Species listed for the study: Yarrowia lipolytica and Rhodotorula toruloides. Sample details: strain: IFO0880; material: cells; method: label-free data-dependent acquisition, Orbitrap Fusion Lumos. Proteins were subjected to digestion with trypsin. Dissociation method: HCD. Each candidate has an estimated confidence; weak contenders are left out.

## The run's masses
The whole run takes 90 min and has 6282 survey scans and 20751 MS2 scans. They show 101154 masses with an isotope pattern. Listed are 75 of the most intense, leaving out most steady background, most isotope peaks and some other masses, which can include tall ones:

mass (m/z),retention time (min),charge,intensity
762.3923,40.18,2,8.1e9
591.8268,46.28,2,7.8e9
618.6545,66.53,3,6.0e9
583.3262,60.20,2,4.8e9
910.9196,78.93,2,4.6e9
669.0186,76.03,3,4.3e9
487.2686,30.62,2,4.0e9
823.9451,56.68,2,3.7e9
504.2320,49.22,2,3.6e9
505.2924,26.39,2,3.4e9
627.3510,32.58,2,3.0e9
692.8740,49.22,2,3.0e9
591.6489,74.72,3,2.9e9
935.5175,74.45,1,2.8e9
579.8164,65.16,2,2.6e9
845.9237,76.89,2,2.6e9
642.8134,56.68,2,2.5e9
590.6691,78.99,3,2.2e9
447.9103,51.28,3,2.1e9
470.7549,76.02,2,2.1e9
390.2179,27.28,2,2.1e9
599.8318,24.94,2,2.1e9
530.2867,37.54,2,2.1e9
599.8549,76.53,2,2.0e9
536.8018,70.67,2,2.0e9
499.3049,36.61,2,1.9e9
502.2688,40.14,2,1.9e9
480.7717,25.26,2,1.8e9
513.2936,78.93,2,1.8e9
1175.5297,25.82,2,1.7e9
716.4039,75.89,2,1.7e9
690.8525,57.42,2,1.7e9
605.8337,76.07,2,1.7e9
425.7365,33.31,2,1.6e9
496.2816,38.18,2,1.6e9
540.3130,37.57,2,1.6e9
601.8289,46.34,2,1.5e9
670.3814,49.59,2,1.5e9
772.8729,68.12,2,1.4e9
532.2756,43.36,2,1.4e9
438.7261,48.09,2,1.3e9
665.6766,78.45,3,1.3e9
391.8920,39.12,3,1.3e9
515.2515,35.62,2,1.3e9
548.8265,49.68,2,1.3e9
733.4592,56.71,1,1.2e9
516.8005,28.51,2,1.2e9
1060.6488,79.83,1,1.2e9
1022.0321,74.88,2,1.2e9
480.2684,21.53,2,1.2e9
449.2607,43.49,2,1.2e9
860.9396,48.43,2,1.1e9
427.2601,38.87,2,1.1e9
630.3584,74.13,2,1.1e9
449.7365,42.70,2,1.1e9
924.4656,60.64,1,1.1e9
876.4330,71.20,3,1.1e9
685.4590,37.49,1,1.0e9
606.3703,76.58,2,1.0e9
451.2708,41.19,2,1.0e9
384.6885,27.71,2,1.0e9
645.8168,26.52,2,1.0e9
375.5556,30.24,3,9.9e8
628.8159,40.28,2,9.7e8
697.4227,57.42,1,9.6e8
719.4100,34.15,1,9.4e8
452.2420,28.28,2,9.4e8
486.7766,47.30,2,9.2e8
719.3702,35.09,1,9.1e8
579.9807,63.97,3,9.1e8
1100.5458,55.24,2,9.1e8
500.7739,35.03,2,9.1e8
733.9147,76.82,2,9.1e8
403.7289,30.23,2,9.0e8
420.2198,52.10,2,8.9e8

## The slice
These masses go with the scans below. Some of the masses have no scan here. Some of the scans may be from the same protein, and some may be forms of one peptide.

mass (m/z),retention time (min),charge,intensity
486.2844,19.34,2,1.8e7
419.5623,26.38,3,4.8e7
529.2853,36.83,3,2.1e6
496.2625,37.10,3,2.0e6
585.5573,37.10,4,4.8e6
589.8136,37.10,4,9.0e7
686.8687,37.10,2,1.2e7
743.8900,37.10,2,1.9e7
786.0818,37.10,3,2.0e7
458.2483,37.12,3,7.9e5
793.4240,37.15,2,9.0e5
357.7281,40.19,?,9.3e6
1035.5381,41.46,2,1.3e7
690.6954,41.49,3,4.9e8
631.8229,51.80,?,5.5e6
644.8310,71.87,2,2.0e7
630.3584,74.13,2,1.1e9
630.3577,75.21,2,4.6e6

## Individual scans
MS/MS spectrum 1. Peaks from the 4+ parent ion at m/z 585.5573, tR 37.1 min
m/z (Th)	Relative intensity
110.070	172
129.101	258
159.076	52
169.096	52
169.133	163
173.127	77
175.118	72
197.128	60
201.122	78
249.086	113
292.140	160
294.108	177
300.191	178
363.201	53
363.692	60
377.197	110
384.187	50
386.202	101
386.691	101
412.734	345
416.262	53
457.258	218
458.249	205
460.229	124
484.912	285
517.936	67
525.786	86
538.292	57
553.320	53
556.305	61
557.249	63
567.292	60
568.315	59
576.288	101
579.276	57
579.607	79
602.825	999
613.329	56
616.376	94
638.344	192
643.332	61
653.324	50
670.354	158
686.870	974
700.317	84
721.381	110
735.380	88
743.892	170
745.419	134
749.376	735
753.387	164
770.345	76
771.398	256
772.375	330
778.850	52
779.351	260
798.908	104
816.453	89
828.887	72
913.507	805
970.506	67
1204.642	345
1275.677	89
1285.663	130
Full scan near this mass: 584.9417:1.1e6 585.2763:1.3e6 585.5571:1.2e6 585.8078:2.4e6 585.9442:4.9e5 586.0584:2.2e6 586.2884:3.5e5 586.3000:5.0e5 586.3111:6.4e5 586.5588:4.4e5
Interpretation: ASKPTANTVN[Ammonia-loss]PAPGHPAEGSLAIR
Confidence: 0.70
From: Putative chloride channel protein k (FGENESH: predicted gene_7.152, A0A0K3CL26), if the peptide is right
Assigned peaks:
y1+: 175.118
y6+: 616.376
y7+: 745.419
y8+: 816.453
y9+: 913.507
y9++: 457.258
y10++: 525.786
y12+: 1204.642
y12++: 602.825
y13+: 1275.677
y13++: 638.344
y14++: 686.870
y14+++: 458.249
y15++: 735.380
b2+: 159.076
b6+: 556.305
b7+: 670.354
b8+: 771.398
b8++: 386.202
b6-H2O+: 538.292
b7-NH3+: 653.324
b8-H2O+: 753.387
b8-H2O++: 377.197
internal-PA: 169.096
internal-TV-CO: 173.127
internal-TV: 201.122
internal-PGH: 292.140
internal-PTAN: 384.187
internal-PAPGH: 460.229
imm. H: 110.070

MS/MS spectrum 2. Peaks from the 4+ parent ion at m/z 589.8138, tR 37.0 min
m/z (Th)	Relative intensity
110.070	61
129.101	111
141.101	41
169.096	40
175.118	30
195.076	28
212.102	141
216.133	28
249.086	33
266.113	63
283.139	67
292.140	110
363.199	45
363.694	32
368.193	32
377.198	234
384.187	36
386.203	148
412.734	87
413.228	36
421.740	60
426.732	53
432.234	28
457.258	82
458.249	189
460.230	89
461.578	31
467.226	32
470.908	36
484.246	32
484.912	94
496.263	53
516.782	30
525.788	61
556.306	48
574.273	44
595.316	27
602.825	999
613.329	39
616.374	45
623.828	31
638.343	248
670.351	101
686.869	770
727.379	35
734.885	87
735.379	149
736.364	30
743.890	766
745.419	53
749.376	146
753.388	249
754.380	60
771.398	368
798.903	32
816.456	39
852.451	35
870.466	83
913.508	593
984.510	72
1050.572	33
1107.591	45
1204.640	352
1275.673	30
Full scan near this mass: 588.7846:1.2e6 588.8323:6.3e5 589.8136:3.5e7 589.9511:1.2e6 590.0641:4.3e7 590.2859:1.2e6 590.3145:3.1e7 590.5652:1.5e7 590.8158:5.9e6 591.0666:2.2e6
Interpretation: ASKPTANTVNPAPGHPAEGSLAIR
Confidence: 0.99
From: Putative chloride channel protein k (FGENESH: predicted gene_7.152, A0A0K3CL26)
Assigned peaks:
y1+: 175.118
y6+: 616.374
y7+: 745.419
y8+: 816.456
y9+: 913.508
y9++: 457.258
y10+: 1050.572
y10++: 525.788
y11+: 1107.591
y12+: 1204.640
y12++: 602.825
y13+: 1275.673
y13++: 638.343
y14++: 686.869
y14+++: 458.249
y15++: 743.890
y15+++: 496.263
b6+: 556.306
b7+: 670.351
b8+: 771.398
b8++: 386.203
b9+: 870.466
b10+: 984.510
y10-H2O++: 516.782
y15-H2O++: 734.885
y15-NH3++: 735.379
b8-H2O+: 753.388
b8-H2O++: 377.198
b9-H2O+: 852.451
b9-H2O++: 426.732
b10-NH3++: 484.246
internal-PA-CO: 141.101
internal-PA: 169.096
internal-NP: 212.102
internal-SK: 216.133
internal-NPA: 283.139
internal-PGH: 292.140
internal-PTAN: 384.187
internal-PAPGH: 460.230
imm. H: 110.070

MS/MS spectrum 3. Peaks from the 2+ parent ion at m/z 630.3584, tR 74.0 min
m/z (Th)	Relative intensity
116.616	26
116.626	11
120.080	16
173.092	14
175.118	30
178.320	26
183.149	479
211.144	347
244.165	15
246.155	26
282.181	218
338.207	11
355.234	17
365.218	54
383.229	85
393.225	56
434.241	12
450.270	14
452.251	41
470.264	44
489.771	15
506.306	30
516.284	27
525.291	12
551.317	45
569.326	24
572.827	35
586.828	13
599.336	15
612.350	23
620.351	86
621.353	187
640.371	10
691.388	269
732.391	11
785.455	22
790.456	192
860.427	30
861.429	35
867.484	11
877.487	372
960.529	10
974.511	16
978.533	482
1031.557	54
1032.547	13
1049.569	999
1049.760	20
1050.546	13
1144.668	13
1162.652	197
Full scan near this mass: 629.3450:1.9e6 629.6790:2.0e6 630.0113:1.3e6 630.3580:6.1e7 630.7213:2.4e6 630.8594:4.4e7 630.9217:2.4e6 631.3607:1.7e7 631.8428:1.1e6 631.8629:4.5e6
Interpretation: PLATSVANLFAR
Confidence: 0.99
From: Complex III subunit 9 (RHTO0S_07e04324g, A0A061B7D1)
Assigned peaks:
y1+: 175.118
y2+: 246.155
y3+: 393.225
y4+: 506.306
y5+: 620.351
y6+: 691.388
y7+: 790.456
y8+: 877.487
y9+: 978.533
y9++: 489.771
y10+: 1049.569
y10++: 525.291
y11+: 1162.652
b2+: 211.144
b3+: 282.181
b4+: 383.229
b5+: 470.264
b6+: 569.326
b7+: 640.371
b9+: 867.484
y9-H2O+: 960.529
y10-H2O+: 1031.557
y10-NH3+: 1032.547
y10-H2O++: 516.284
y11-H2O++: 572.827
b4-H2O+: 365.218
b5-H2O+: 452.251
b6-H2O+: 551.317
a2+: 183.149
a4+: 355.234
precursor-H2O++: 621.353
internal-AT: 173.092
imm. F: 120.080

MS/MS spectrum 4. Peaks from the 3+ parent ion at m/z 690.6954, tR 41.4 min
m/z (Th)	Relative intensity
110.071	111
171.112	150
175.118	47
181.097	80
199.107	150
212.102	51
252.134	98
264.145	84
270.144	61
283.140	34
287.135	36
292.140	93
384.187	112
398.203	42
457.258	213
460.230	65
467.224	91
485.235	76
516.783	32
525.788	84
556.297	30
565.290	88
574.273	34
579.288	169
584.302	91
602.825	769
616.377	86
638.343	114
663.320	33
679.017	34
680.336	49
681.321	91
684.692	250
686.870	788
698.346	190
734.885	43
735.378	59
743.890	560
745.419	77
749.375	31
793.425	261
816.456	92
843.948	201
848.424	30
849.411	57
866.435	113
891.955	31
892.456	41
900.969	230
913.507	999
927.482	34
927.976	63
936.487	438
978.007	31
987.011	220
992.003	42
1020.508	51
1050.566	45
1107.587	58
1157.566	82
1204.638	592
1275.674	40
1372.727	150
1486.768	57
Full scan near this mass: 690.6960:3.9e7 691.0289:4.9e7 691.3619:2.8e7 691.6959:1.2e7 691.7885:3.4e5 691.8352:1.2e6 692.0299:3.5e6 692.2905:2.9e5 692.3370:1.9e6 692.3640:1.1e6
Relative to scan 2, this peptide measures about 286.16 Da lighter. The peaks in common include scan 2's y10++, y11+, y12+, y12++, y13+, y13++, y14++ and y15++. Shifted by that mass: that scan's b6+ to 270.144 (b3+ here), b7+ to 384.187 (b4+ here), b8+ to 485.235 (b5+ here), b9+ to 584.302 (b6+ here), b10+ to 698.346 (b7+ here).
Interpretation: PTANTVNPAPGHPAEGSLAIR
Confidence: 0.99
From: Putative chloride channel protein k (FGENESH: predicted gene_7.152, A0A0K3CL26)
Assigned peaks:
y1+: 175.118
y6+: 616.377
y7+: 745.419
y8+: 816.456
y9+: 913.507
y9++: 457.258
y10+: 1050.566
y10++: 525.788
y11+: 1107.587
y12+: 1204.638
y12++: 602.825
y13+: 1275.674
y13++: 638.343
y14+: 1372.727
y14++: 686.870
y15+: 1486.768
y15++: 743.890
y16++: 793.425
y17++: 843.948
y18++: 900.969
y19++: 936.487
y20++: 987.011
b2+: 199.107
b3+: 270.144
b4+: 384.187
b5+: 485.235
b6+: 584.302
b7+: 698.346
b9+: 866.435
b11+: 1020.508
b12+: 1157.566
b12++: 579.288
y10-H2O++: 516.783
y15-H2O++: 734.885
y15-NH3++: 735.378
y18-NH3++: 892.456
y19-H2O++: 927.482
y19-NH3++: 927.976
y20-H2O++: 978.007
b2-H2O+: 181.097
b3-H2O+: 252.134
b5-H2O+: 467.224
b7-H2O+: 680.336
b7-NH3+: 681.321
b9-H2O+: 848.424
b9-NH3+: 849.411
a2+: 171.112
precursor-H2O+++: 684.692
internal-NP: 212.102
internal-NPA: 283.140
internal-TAN: 287.135
internal-PGH: 292.140
internal-PAPGH: 460.230
imm. H: 110.071

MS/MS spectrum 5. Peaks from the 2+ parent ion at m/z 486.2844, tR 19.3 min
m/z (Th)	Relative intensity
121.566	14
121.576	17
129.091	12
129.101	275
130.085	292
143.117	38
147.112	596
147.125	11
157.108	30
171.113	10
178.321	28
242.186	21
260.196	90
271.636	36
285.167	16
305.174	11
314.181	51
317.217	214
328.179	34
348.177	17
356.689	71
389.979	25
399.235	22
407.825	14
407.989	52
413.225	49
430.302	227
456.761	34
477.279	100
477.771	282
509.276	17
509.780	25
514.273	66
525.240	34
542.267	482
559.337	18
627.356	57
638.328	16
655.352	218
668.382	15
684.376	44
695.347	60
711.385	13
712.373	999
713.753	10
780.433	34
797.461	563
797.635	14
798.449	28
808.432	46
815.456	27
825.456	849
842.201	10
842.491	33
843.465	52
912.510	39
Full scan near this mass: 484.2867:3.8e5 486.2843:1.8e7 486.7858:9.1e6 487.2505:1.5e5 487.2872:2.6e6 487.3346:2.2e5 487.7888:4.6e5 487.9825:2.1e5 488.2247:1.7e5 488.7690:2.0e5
Interpretation: RQQEIGIK
Confidence: 0.50
Next best: RQQELGIK (confidence 0.50)
Leucine and isoleucine cannot be told apart here.
From: UROD/MetE-like protein (AAT19DRAFT_12920, A0A2T0AD11)
Assigned peaks (first sequence):
y1+: 147.112
y2+: 260.196
y3+: 317.217
y4+: 430.302
y7+: 815.456
b2+: 285.167
b3+: 413.225
b4+: 542.267
b4++: 271.636
b5+: 655.352
b5++: 328.179
b6+: 712.373
b6++: 356.689
b7+: 825.456
y1-H2O+: 129.101
y1-NH3+: 130.085
y2-H2O+: 242.186
b4-NH3+: 525.240
b5-NH3+: 638.328
b6-NH3+: 695.347
b6-NH3++: 348.177
b7-NH3+: 808.432
a4+: 514.273
a5+: 627.356
a6+: 684.376
a7+: 797.461
precursor-H2O++: 477.279
precursor-NH3++: 477.771
internal-IG-CO: 143.117
internal-IG: 171.113

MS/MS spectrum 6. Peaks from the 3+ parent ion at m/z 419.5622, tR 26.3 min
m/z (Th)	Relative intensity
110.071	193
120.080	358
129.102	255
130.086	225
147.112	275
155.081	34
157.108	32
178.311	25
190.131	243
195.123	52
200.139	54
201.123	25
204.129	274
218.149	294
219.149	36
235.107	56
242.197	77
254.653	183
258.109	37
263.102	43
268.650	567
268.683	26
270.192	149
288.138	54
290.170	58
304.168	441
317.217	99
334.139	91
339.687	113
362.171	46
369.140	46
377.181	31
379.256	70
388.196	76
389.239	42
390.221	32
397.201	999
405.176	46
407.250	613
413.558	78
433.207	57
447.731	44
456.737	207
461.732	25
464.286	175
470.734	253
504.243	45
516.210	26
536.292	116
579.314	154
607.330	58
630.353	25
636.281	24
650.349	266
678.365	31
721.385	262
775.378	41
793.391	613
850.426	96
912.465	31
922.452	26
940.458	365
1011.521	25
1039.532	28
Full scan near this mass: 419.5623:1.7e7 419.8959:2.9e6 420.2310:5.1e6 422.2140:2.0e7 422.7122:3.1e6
Interpretation: RIHEAADFVAK
Confidence: 0.99
From: a variant or close relative of UROD/MetE-like protein (AAT19DRAFT_12920, A0A2T0AD11)
Assigned peaks:
y1+: 147.112
y2+: 218.149
y3+: 317.217
y4+: 464.286
y5+: 579.314
y6+: 650.349
y7+: 721.385
y8+: 850.426
b2+: 270.192
b3+: 407.250
b3++: 204.129
b4+: 536.292
b4++: 268.650
b5+: 607.330
b5++: 304.168
b6+: 678.365
b6++: 339.687
b7+: 793.391
b7++: 397.201
b8+: 940.458
b8++: 470.734
b9+: 1039.532
y1-H2O+: 129.102
y1-NH3+: 130.086
y2-H2O+: 200.139
y2-NH3+: 201.123
b3-H2O+: 389.239
b3-NH3+: 390.221
b3-H2O++: 195.123
b7-H2O+: 775.378
b7-H2O++: 388.196
b8-H2O+: 922.452
b8-H2O++: 461.732
a2+: 242.197
a3+: 379.256
a8+: 912.465
precursor-H2O+++: 413.558
internal-DF-CO: 235.107
internal-AAD: 258.109
internal-DF: 263.102
internal-ADF: 334.139
internal-DFV: 362.171
internal-AADF: 405.176
internal-ADFV: 433.207
imm. H: 110.071
imm. F: 120.080

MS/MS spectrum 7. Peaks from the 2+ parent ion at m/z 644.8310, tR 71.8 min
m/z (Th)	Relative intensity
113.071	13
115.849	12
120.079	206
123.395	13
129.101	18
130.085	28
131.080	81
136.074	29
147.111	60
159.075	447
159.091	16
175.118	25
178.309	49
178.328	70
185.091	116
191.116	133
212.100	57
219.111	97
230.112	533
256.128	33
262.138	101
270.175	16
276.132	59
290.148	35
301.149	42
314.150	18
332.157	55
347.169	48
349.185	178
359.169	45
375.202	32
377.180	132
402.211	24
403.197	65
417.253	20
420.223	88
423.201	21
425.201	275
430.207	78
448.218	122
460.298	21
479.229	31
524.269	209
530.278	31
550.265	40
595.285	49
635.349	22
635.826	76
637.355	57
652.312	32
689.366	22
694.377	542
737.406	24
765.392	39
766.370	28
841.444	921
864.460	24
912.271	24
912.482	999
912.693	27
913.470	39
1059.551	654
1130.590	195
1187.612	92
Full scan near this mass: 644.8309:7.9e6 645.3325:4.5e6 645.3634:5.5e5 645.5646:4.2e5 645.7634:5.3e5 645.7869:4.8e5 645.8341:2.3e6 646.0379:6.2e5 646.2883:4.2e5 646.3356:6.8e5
Interpretation: TGAFAFGIVYDK
Confidence: 0.99
From: Complex III subunit 9 (RHTO0S_07e04324g, A0A061B7D1)
Assigned peaks:
y1+: 147.111
y2+: 262.138
y3+: 425.201
y4+: 524.269
y5+: 637.355
y6+: 694.377
y7+: 841.444
y8+: 912.482
y9+: 1059.551
y9++: 530.278
y10+: 1130.590
y11+: 1187.612
b2+: 159.075
b3+: 230.112
b4+: 377.180
b5+: 448.218
b6+: 595.285
b7+: 652.312
b8+: 765.392
b9+: 864.460
y1-H2O+: 129.101
y1-NH3+: 130.085
b3-H2O+: 212.100
b4-H2O+: 359.169
b5-H2O+: 430.207
a2+: 131.080
a4+: 349.185
a5+: 420.223
precursor-H2O++: 635.826
internal-AF-CO: 191.116
internal-AF: 219.111
internal-GAF: 276.132
internal-AFA: 290.148
internal-GAFA: 347.169
internal-FAFG: 423.201
imm. F: 120.079
imm. Y: 136.074

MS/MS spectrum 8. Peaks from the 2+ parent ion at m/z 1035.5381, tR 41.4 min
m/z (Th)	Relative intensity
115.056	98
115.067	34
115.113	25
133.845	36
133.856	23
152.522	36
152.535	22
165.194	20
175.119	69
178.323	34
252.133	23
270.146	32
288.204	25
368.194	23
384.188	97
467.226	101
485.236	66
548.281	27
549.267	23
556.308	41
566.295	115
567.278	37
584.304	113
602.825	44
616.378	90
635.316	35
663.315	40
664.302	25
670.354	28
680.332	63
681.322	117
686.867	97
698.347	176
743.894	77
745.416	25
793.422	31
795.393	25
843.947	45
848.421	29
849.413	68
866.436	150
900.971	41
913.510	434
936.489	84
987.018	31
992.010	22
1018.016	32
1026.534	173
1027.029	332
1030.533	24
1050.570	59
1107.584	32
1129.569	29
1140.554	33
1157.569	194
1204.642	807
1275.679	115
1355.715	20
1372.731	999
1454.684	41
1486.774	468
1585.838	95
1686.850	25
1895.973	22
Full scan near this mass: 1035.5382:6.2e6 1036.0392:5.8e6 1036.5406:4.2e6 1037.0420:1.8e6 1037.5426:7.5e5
The same neutral mass as scan 4, in a different charge state and at about the same time. Recurring here: scan 4's y14++, y15+, y15++, y16++, y17++, y18++, y19++ and y20++.
Interpretation: PTANTVNPAPGHPAEGSLAIR
Confidence: 0.99
From: Putative chloride channel protein k (FGENESH: predicted gene_7.152, A0A0K3CL26)
Assigned peaks:
y1+: 175.119
y2+: 288.204
y6+: 616.378
y7+: 745.416
y9+: 913.510
y10+: 1050.570
y11+: 1107.584
y12+: 1204.642
y12++: 602.825
y13+: 1275.679
y14+: 1372.731
y14++: 686.867
y15+: 1486.774
y15++: 743.894
y16+: 1585.838
y16++: 793.422
y17++: 843.947
y18++: 900.971
y19++: 936.489
y20++: 987.018
b3+: 270.146
b4+: 384.188
b5+: 485.236
b6+: 584.304
b7+: 698.347
b8+: 795.393
b9+: 866.436
b12+: 1157.569
b20+: 1895.973
y14-NH3+: 1355.715
b3-H2O+: 252.133
b5-H2O+: 467.226
b6-H2O+: 566.295
b6-NH3+: 567.278
b7-H2O+: 680.332
b7-NH3+: 681.322
b9-H2O+: 848.421
b9-NH3+: 849.413
b12-NH3+: 1140.554
a6+: 556.308
a7+: 670.354
a12+: 1129.569
precursor-H2O++: 1026.534
precursor-NH3++: 1027.029

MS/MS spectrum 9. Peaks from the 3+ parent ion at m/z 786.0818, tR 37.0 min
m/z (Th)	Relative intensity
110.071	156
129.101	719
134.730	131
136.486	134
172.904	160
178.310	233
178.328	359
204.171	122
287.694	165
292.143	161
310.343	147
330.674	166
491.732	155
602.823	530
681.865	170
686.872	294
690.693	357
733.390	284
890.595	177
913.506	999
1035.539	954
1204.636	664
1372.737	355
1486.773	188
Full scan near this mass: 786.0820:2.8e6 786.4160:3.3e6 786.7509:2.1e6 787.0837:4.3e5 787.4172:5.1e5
Same neutral mass as scan 2, at another charge and at about the same time. Shared peaks include scan 2's y9+, y12+, y12++ and y14++.
Interpretation: ASKPTANTVNPAPGHPAEGSLAIR
Confidence: 0.60
From: Putative chloride channel protein k (FGENESH: predicted gene_7.152, A0A0K3CL26), if the peptide is right
Assigned peaks:
y9+: 913.506
y12+: 1204.636
y12++: 602.823
y14+: 1372.737
y14++: 686.872
y15+: 1486.773
y21++: 1035.539
y21+++: 690.693
y22+++: 733.390
imm. H: 110.071

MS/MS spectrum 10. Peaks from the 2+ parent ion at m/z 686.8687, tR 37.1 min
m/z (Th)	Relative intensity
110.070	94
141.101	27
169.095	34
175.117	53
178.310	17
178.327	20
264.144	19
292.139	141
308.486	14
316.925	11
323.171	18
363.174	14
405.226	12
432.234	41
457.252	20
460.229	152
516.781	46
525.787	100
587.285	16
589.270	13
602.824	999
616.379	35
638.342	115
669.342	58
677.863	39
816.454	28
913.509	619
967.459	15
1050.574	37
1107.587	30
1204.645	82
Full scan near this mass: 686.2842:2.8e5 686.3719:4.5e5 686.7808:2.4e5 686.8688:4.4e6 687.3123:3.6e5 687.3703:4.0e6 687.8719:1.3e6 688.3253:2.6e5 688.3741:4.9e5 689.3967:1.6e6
Against scan 8, the neutral mass is about 697.34 Da lighter. The peaks in common include scan 8's y1+, y6+, y9+, y10+, y11+, y12+ and y12++. Shifted by that mass, divided by the ion's charge: scan 8's b9+ to 169.095 (b2+ here), b12+ to 460.229 (b5+ here), y20++ to 638.342 (y13++ here).
Interpretation: PAPGHPAEGSLAIR
Confidence: 0.99
From: Putative chloride channel protein k (FGENESH: predicted gene_7.152, A0A0K3CL26)
Assigned peaks:
y1+: 175.117
y6+: 616.379
y8+: 816.454
y9+: 913.509
y9++: 457.252
y10+: 1050.574
y10++: 525.787
y11+: 1107.587
y12+: 1204.645
y12++: 602.824
y13++: 638.342
b2+: 169.095
b4+: 323.171
b5+: 460.229
y10-H2O++: 516.781
a2+: 141.101
a5+: 432.234
precursor-H2O++: 677.863
internal-PGH: 292.139
internal-APGH: 363.174
internal-PGHPAE: 589.270
imm. H: 110.070

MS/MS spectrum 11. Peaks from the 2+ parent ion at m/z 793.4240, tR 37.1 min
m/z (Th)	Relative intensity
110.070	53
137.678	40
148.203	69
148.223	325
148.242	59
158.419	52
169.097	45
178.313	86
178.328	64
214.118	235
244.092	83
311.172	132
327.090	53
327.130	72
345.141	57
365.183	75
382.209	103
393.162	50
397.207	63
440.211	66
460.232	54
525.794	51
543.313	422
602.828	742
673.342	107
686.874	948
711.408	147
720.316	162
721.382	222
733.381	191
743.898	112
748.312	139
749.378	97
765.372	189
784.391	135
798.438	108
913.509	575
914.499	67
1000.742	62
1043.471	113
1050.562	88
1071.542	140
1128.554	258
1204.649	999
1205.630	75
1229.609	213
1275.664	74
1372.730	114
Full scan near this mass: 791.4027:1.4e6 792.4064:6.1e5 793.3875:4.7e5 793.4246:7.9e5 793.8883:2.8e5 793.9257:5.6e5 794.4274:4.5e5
Compared with scan 10, this peptide measures about 213.11 Da heavier. Recurring here: that scan's y9+, y10+, y10++, y12+ and y12++. Shifted by that mass: that scan's b2+ to 382.209 (b4+ here), b5+ to 673.342 (b7+ here).
Interpretation: VNPAPGHPAEGSLAIR
Confidence: 0.90
From: Putative chloride channel protein k (FGENESH: predicted gene_7.152, A0A0K3CL26)
Assigned peaks:
y9+: 913.509
y10+: 1050.562
y10++: 525.794
y12+: 1204.649
y12++: 602.828
y13+: 1275.664
y14+: 1372.730
y14++: 686.874
y15++: 743.898
b2+: 214.118
b3+: 311.172
b4+: 382.209
b7+: 673.342
y8-H2O+: 798.438
b4-NH3+: 365.183
internal-PA: 169.097
internal-AEGS: 345.141
internal-PAPGH: 460.232
imm. H: 110.070

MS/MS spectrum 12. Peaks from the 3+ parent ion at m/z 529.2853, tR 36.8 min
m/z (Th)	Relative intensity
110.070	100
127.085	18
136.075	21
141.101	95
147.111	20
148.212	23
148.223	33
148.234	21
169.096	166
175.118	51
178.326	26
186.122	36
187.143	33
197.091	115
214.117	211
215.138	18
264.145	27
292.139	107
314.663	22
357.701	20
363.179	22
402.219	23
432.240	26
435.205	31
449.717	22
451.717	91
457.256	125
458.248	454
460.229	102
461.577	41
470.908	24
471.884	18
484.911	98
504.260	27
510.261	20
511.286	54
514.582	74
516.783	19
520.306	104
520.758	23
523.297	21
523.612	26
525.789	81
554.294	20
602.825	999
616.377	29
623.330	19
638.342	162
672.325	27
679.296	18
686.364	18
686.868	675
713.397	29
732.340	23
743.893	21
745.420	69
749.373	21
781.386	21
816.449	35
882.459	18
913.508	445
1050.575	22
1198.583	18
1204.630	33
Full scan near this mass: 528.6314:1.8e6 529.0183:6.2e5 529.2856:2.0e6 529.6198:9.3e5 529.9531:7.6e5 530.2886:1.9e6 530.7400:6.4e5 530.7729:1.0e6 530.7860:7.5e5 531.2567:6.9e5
The same neutral mass as scan 11, in a different charge state and at about the same time. The peaks in common include that scan's b2+, y9+, y10+, y10++, y12+, y12++, y14++ and y15++.
Interpretation: VNPAPGHPAEGSLAIR
Confidence: 0.99
From: Putative chloride channel protein k (FGENESH: predicted gene_7.152, A0A0K3CL26)
Assigned peaks:
y1+: 175.118
y6+: 616.377
y7+: 745.420
y8+: 816.449
y9+: 913.508
y9++: 457.256
y10+: 1050.575
y10++: 525.789
y11++: 554.294
y12+: 1204.630
y12++: 602.825
y13++: 638.342
y14++: 686.868
y14+++: 458.248
y15++: 743.893
b2+: 214.117
y10-H2O++: 516.783
b2-NH3+: 197.091
a2+: 186.122
precursor-NH3+++: 523.612
internal-PA-CO: 141.101
internal-PA: 169.096
internal-PGH: 292.139
internal-APGH: 363.179
internal-PAPGH: 460.229
imm. H: 110.070

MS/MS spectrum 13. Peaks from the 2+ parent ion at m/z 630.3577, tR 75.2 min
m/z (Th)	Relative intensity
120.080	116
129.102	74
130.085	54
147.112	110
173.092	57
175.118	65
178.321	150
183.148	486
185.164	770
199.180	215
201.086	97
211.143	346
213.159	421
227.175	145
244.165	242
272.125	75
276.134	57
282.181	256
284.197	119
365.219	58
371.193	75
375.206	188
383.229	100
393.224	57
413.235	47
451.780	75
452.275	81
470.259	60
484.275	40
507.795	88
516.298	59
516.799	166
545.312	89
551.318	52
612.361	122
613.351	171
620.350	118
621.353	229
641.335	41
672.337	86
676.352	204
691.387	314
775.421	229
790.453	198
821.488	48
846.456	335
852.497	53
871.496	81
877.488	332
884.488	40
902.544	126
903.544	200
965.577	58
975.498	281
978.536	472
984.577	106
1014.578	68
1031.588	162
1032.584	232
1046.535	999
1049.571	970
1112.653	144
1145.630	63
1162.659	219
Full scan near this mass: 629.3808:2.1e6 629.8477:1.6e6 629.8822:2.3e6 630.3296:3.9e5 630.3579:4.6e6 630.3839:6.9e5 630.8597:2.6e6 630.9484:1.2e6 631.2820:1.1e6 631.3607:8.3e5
Same precursor as scan 3. Recurring here: that scan's y3+, y5+, y6+, y7+, y8+, y9+, y10+ and y11+.
Interpretation: PLATSVANLFAR
Confidence: 0.99
From: Complex III subunit 9 (RHTO0S_07e04324g, A0A061B7D1)
Assigned peaks:
y1+: 175.118
y3+: 393.224
y5+: 620.350
y6+: 691.387
y7+: 790.453
y8+: 877.488
y9+: 978.536
y10+: 1049.571
y11+: 1162.659
b2+: 211.143
b3+: 282.181
b4+: 383.229
b5+: 470.259
y11-NH3+: 1145.630
b4-H2O+: 365.219
b6-H2O+: 551.318
a2+: 183.148
precursor-H2O++: 621.353
imm. F: 120.080

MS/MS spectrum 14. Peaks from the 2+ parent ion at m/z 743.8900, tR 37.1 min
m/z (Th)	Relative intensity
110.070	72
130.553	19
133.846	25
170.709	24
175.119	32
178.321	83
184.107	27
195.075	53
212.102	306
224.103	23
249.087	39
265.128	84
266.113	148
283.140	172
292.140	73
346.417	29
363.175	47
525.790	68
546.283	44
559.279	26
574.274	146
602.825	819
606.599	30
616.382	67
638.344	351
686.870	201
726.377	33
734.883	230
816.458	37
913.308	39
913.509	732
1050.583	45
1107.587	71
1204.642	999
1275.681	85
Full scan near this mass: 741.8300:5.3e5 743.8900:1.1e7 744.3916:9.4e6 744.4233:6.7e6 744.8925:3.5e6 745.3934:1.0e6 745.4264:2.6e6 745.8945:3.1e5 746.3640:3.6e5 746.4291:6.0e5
Relative to scan 11, this peptide measures about 99.07 Da lighter. Shared peaks include that scan's y9+, y10++, y12+, y12++, y13+ and y14++. Shifted by that mass: scan 11's b3+ to 212.102 (b2+ here), b4+ to 283.140 (b3+ here), b7+ to 574.274 (b6+ here).
Interpretation: NPAPGHPAEGSLAIR
Confidence: 0.99
From: Putative chloride channel protein k (FGENESH: predicted gene_7.152, A0A0K3CL26)
Assigned peaks:
y1+: 175.119
y6+: 616.382
y8+: 816.458
y9+: 913.509
y10++: 525.790
y11+: 1107.587
y12+: 1204.642
y12++: 602.825
y13+: 1275.681
y13++: 638.344
y14++: 686.870
b2+: 212.102
b3+: 283.140
b6+: 574.274
b2-NH3+: 195.075
b3-H2O+: 265.128
b3-NH3+: 266.113
b8-NH3++: 363.175
a2+: 184.107
a6+: 546.283
precursor-H2O++: 734.883
internal-PGH: 292.140
imm. H: 110.070

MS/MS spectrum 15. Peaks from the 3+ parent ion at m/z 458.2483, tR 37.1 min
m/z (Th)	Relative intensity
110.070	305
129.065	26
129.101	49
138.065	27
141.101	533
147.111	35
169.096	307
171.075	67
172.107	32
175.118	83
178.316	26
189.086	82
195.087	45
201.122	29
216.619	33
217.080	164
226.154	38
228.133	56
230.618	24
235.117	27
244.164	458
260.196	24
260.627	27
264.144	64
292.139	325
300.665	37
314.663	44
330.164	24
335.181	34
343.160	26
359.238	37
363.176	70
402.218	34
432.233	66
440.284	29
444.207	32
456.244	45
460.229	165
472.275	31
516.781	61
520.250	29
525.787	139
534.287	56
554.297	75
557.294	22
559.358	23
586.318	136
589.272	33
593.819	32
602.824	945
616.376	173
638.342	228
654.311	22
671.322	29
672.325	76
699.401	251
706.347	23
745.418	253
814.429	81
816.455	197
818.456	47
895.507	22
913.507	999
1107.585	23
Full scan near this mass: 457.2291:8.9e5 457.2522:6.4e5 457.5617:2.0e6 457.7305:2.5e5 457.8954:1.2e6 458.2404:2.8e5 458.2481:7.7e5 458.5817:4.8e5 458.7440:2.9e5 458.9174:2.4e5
Same neutral mass as scan 10, in a different charge state and at about the same time. Recurring here: scan 10's y1+, y6+, y8+, y9+, y10++, y11+, y12++ and y13++.
Interpretation: PAPGHPAEGSLAIR
Confidence: 0.99
From: Putative chloride channel protein k (FGENESH: predicted gene_7.152, A0A0K3CL26)
Assigned peaks:
y1+: 175.118
y3+: 359.238
y5+: 559.358
y6+: 616.376
y7+: 745.418
y8+: 816.455
y9+: 913.507
y10++: 525.787
y11+: 1107.585
y11++: 554.297
y12++: 602.824
y12+++: 402.218
y13++: 638.342
b2+: 169.096
b5+: 460.229
b5++: 230.618
b7++: 314.663
y10-H2O++: 516.781
y12-H2O++: 593.819
a2+: 141.101
a5+: 432.233
internal-GH: 195.087
internal-SL: 201.122
internal-HP: 235.117
internal-PGH: 292.139
internal-APGH: 363.176
internal-PGHPAE: 589.272
imm. H: 110.070

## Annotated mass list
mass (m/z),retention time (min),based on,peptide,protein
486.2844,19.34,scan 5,RQQEIGIK (I or L uncertain),UROD/MetE-like protein (A0A2T0AD11)
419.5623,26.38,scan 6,RIHEAADFVAK,a variant or close relative of UROD/MetE-like protein (A0A2T0AD11)
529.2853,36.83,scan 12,VNPAPGHPAEGSLAIR,Putative chloride channel protein k (A0A0K3CL26)
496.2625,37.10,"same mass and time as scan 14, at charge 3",NPAPGHPAEGSLAIR,Putative chloride channel protein k (A0A0K3CL26)
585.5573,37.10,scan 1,ASKPTANTVN[Ammonia-loss]PAPGHPAEGSLAIR (uncertain),"Putative chloride channel protein k (A0A0K3CL26), if the peptide is right"
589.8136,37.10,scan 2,ASKPTANTVNPAPGHPAEGSLAIR,Putative chloride channel protein k (A0A0K3CL26)
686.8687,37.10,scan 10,PAPGHPAEGSLAIR,Putative chloride channel protein k (A0A0K3CL26)
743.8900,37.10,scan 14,NPAPGHPAEGSLAIR,Putative chloride channel protein k (A0A0K3CL26)
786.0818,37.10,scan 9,ASKPTANTVNPAPGHPAEGSLAIR (uncertain),"Putative chloride channel protein k (A0A0K3CL26), if the peptide is right"
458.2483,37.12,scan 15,PAPGHPAEGSLAIR,Putative chloride channel protein k (A0A0K3CL26)
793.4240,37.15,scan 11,VNPAPGHPAEGSLAIR,Putative chloride channel protein k (A0A0K3CL26)
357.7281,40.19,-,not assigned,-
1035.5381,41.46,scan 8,PTANTVNPAPGHPAEGSLAIR,Putative chloride channel protein k (A0A0K3CL26)
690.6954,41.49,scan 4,PTANTVNPAPGHPAEGSLAIR,Putative chloride channel protein k (A0A0K3CL26)
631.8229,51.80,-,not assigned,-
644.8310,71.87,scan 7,TGAFAFGIVYDK,Complex III subunit 9 (A0A061B7D1)
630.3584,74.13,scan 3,PLATSVANLFAR,Complex III subunit 9 (A0A061B7D1)
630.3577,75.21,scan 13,PLATSVANLFAR,Complex III subunit 9 (A0A061B7D1)

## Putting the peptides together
- Scans 2, 4, 8, 10, 11, 12, 14 and 15: 5 peptides of Putative chloride channel protein k (FGENESH: predicted gene_7.152, A0A0K3CL26). These scans cover residues 58-81 of its 154 residues. Scans 1 and 9 may belong here too.
- Scans 3, 7 and 13: 2 peptides of Complex III subunit 9 (RHTO0S_07e04324g, A0A061B7D1). These scans cover residues 2-13 and 23-34 of its 61 residues.
- Scans 5 and 6: 2 peptides of UROD/MetE-like protein (AAT19DRAFT_12920, A0A2T0AD11) or of its close relatives.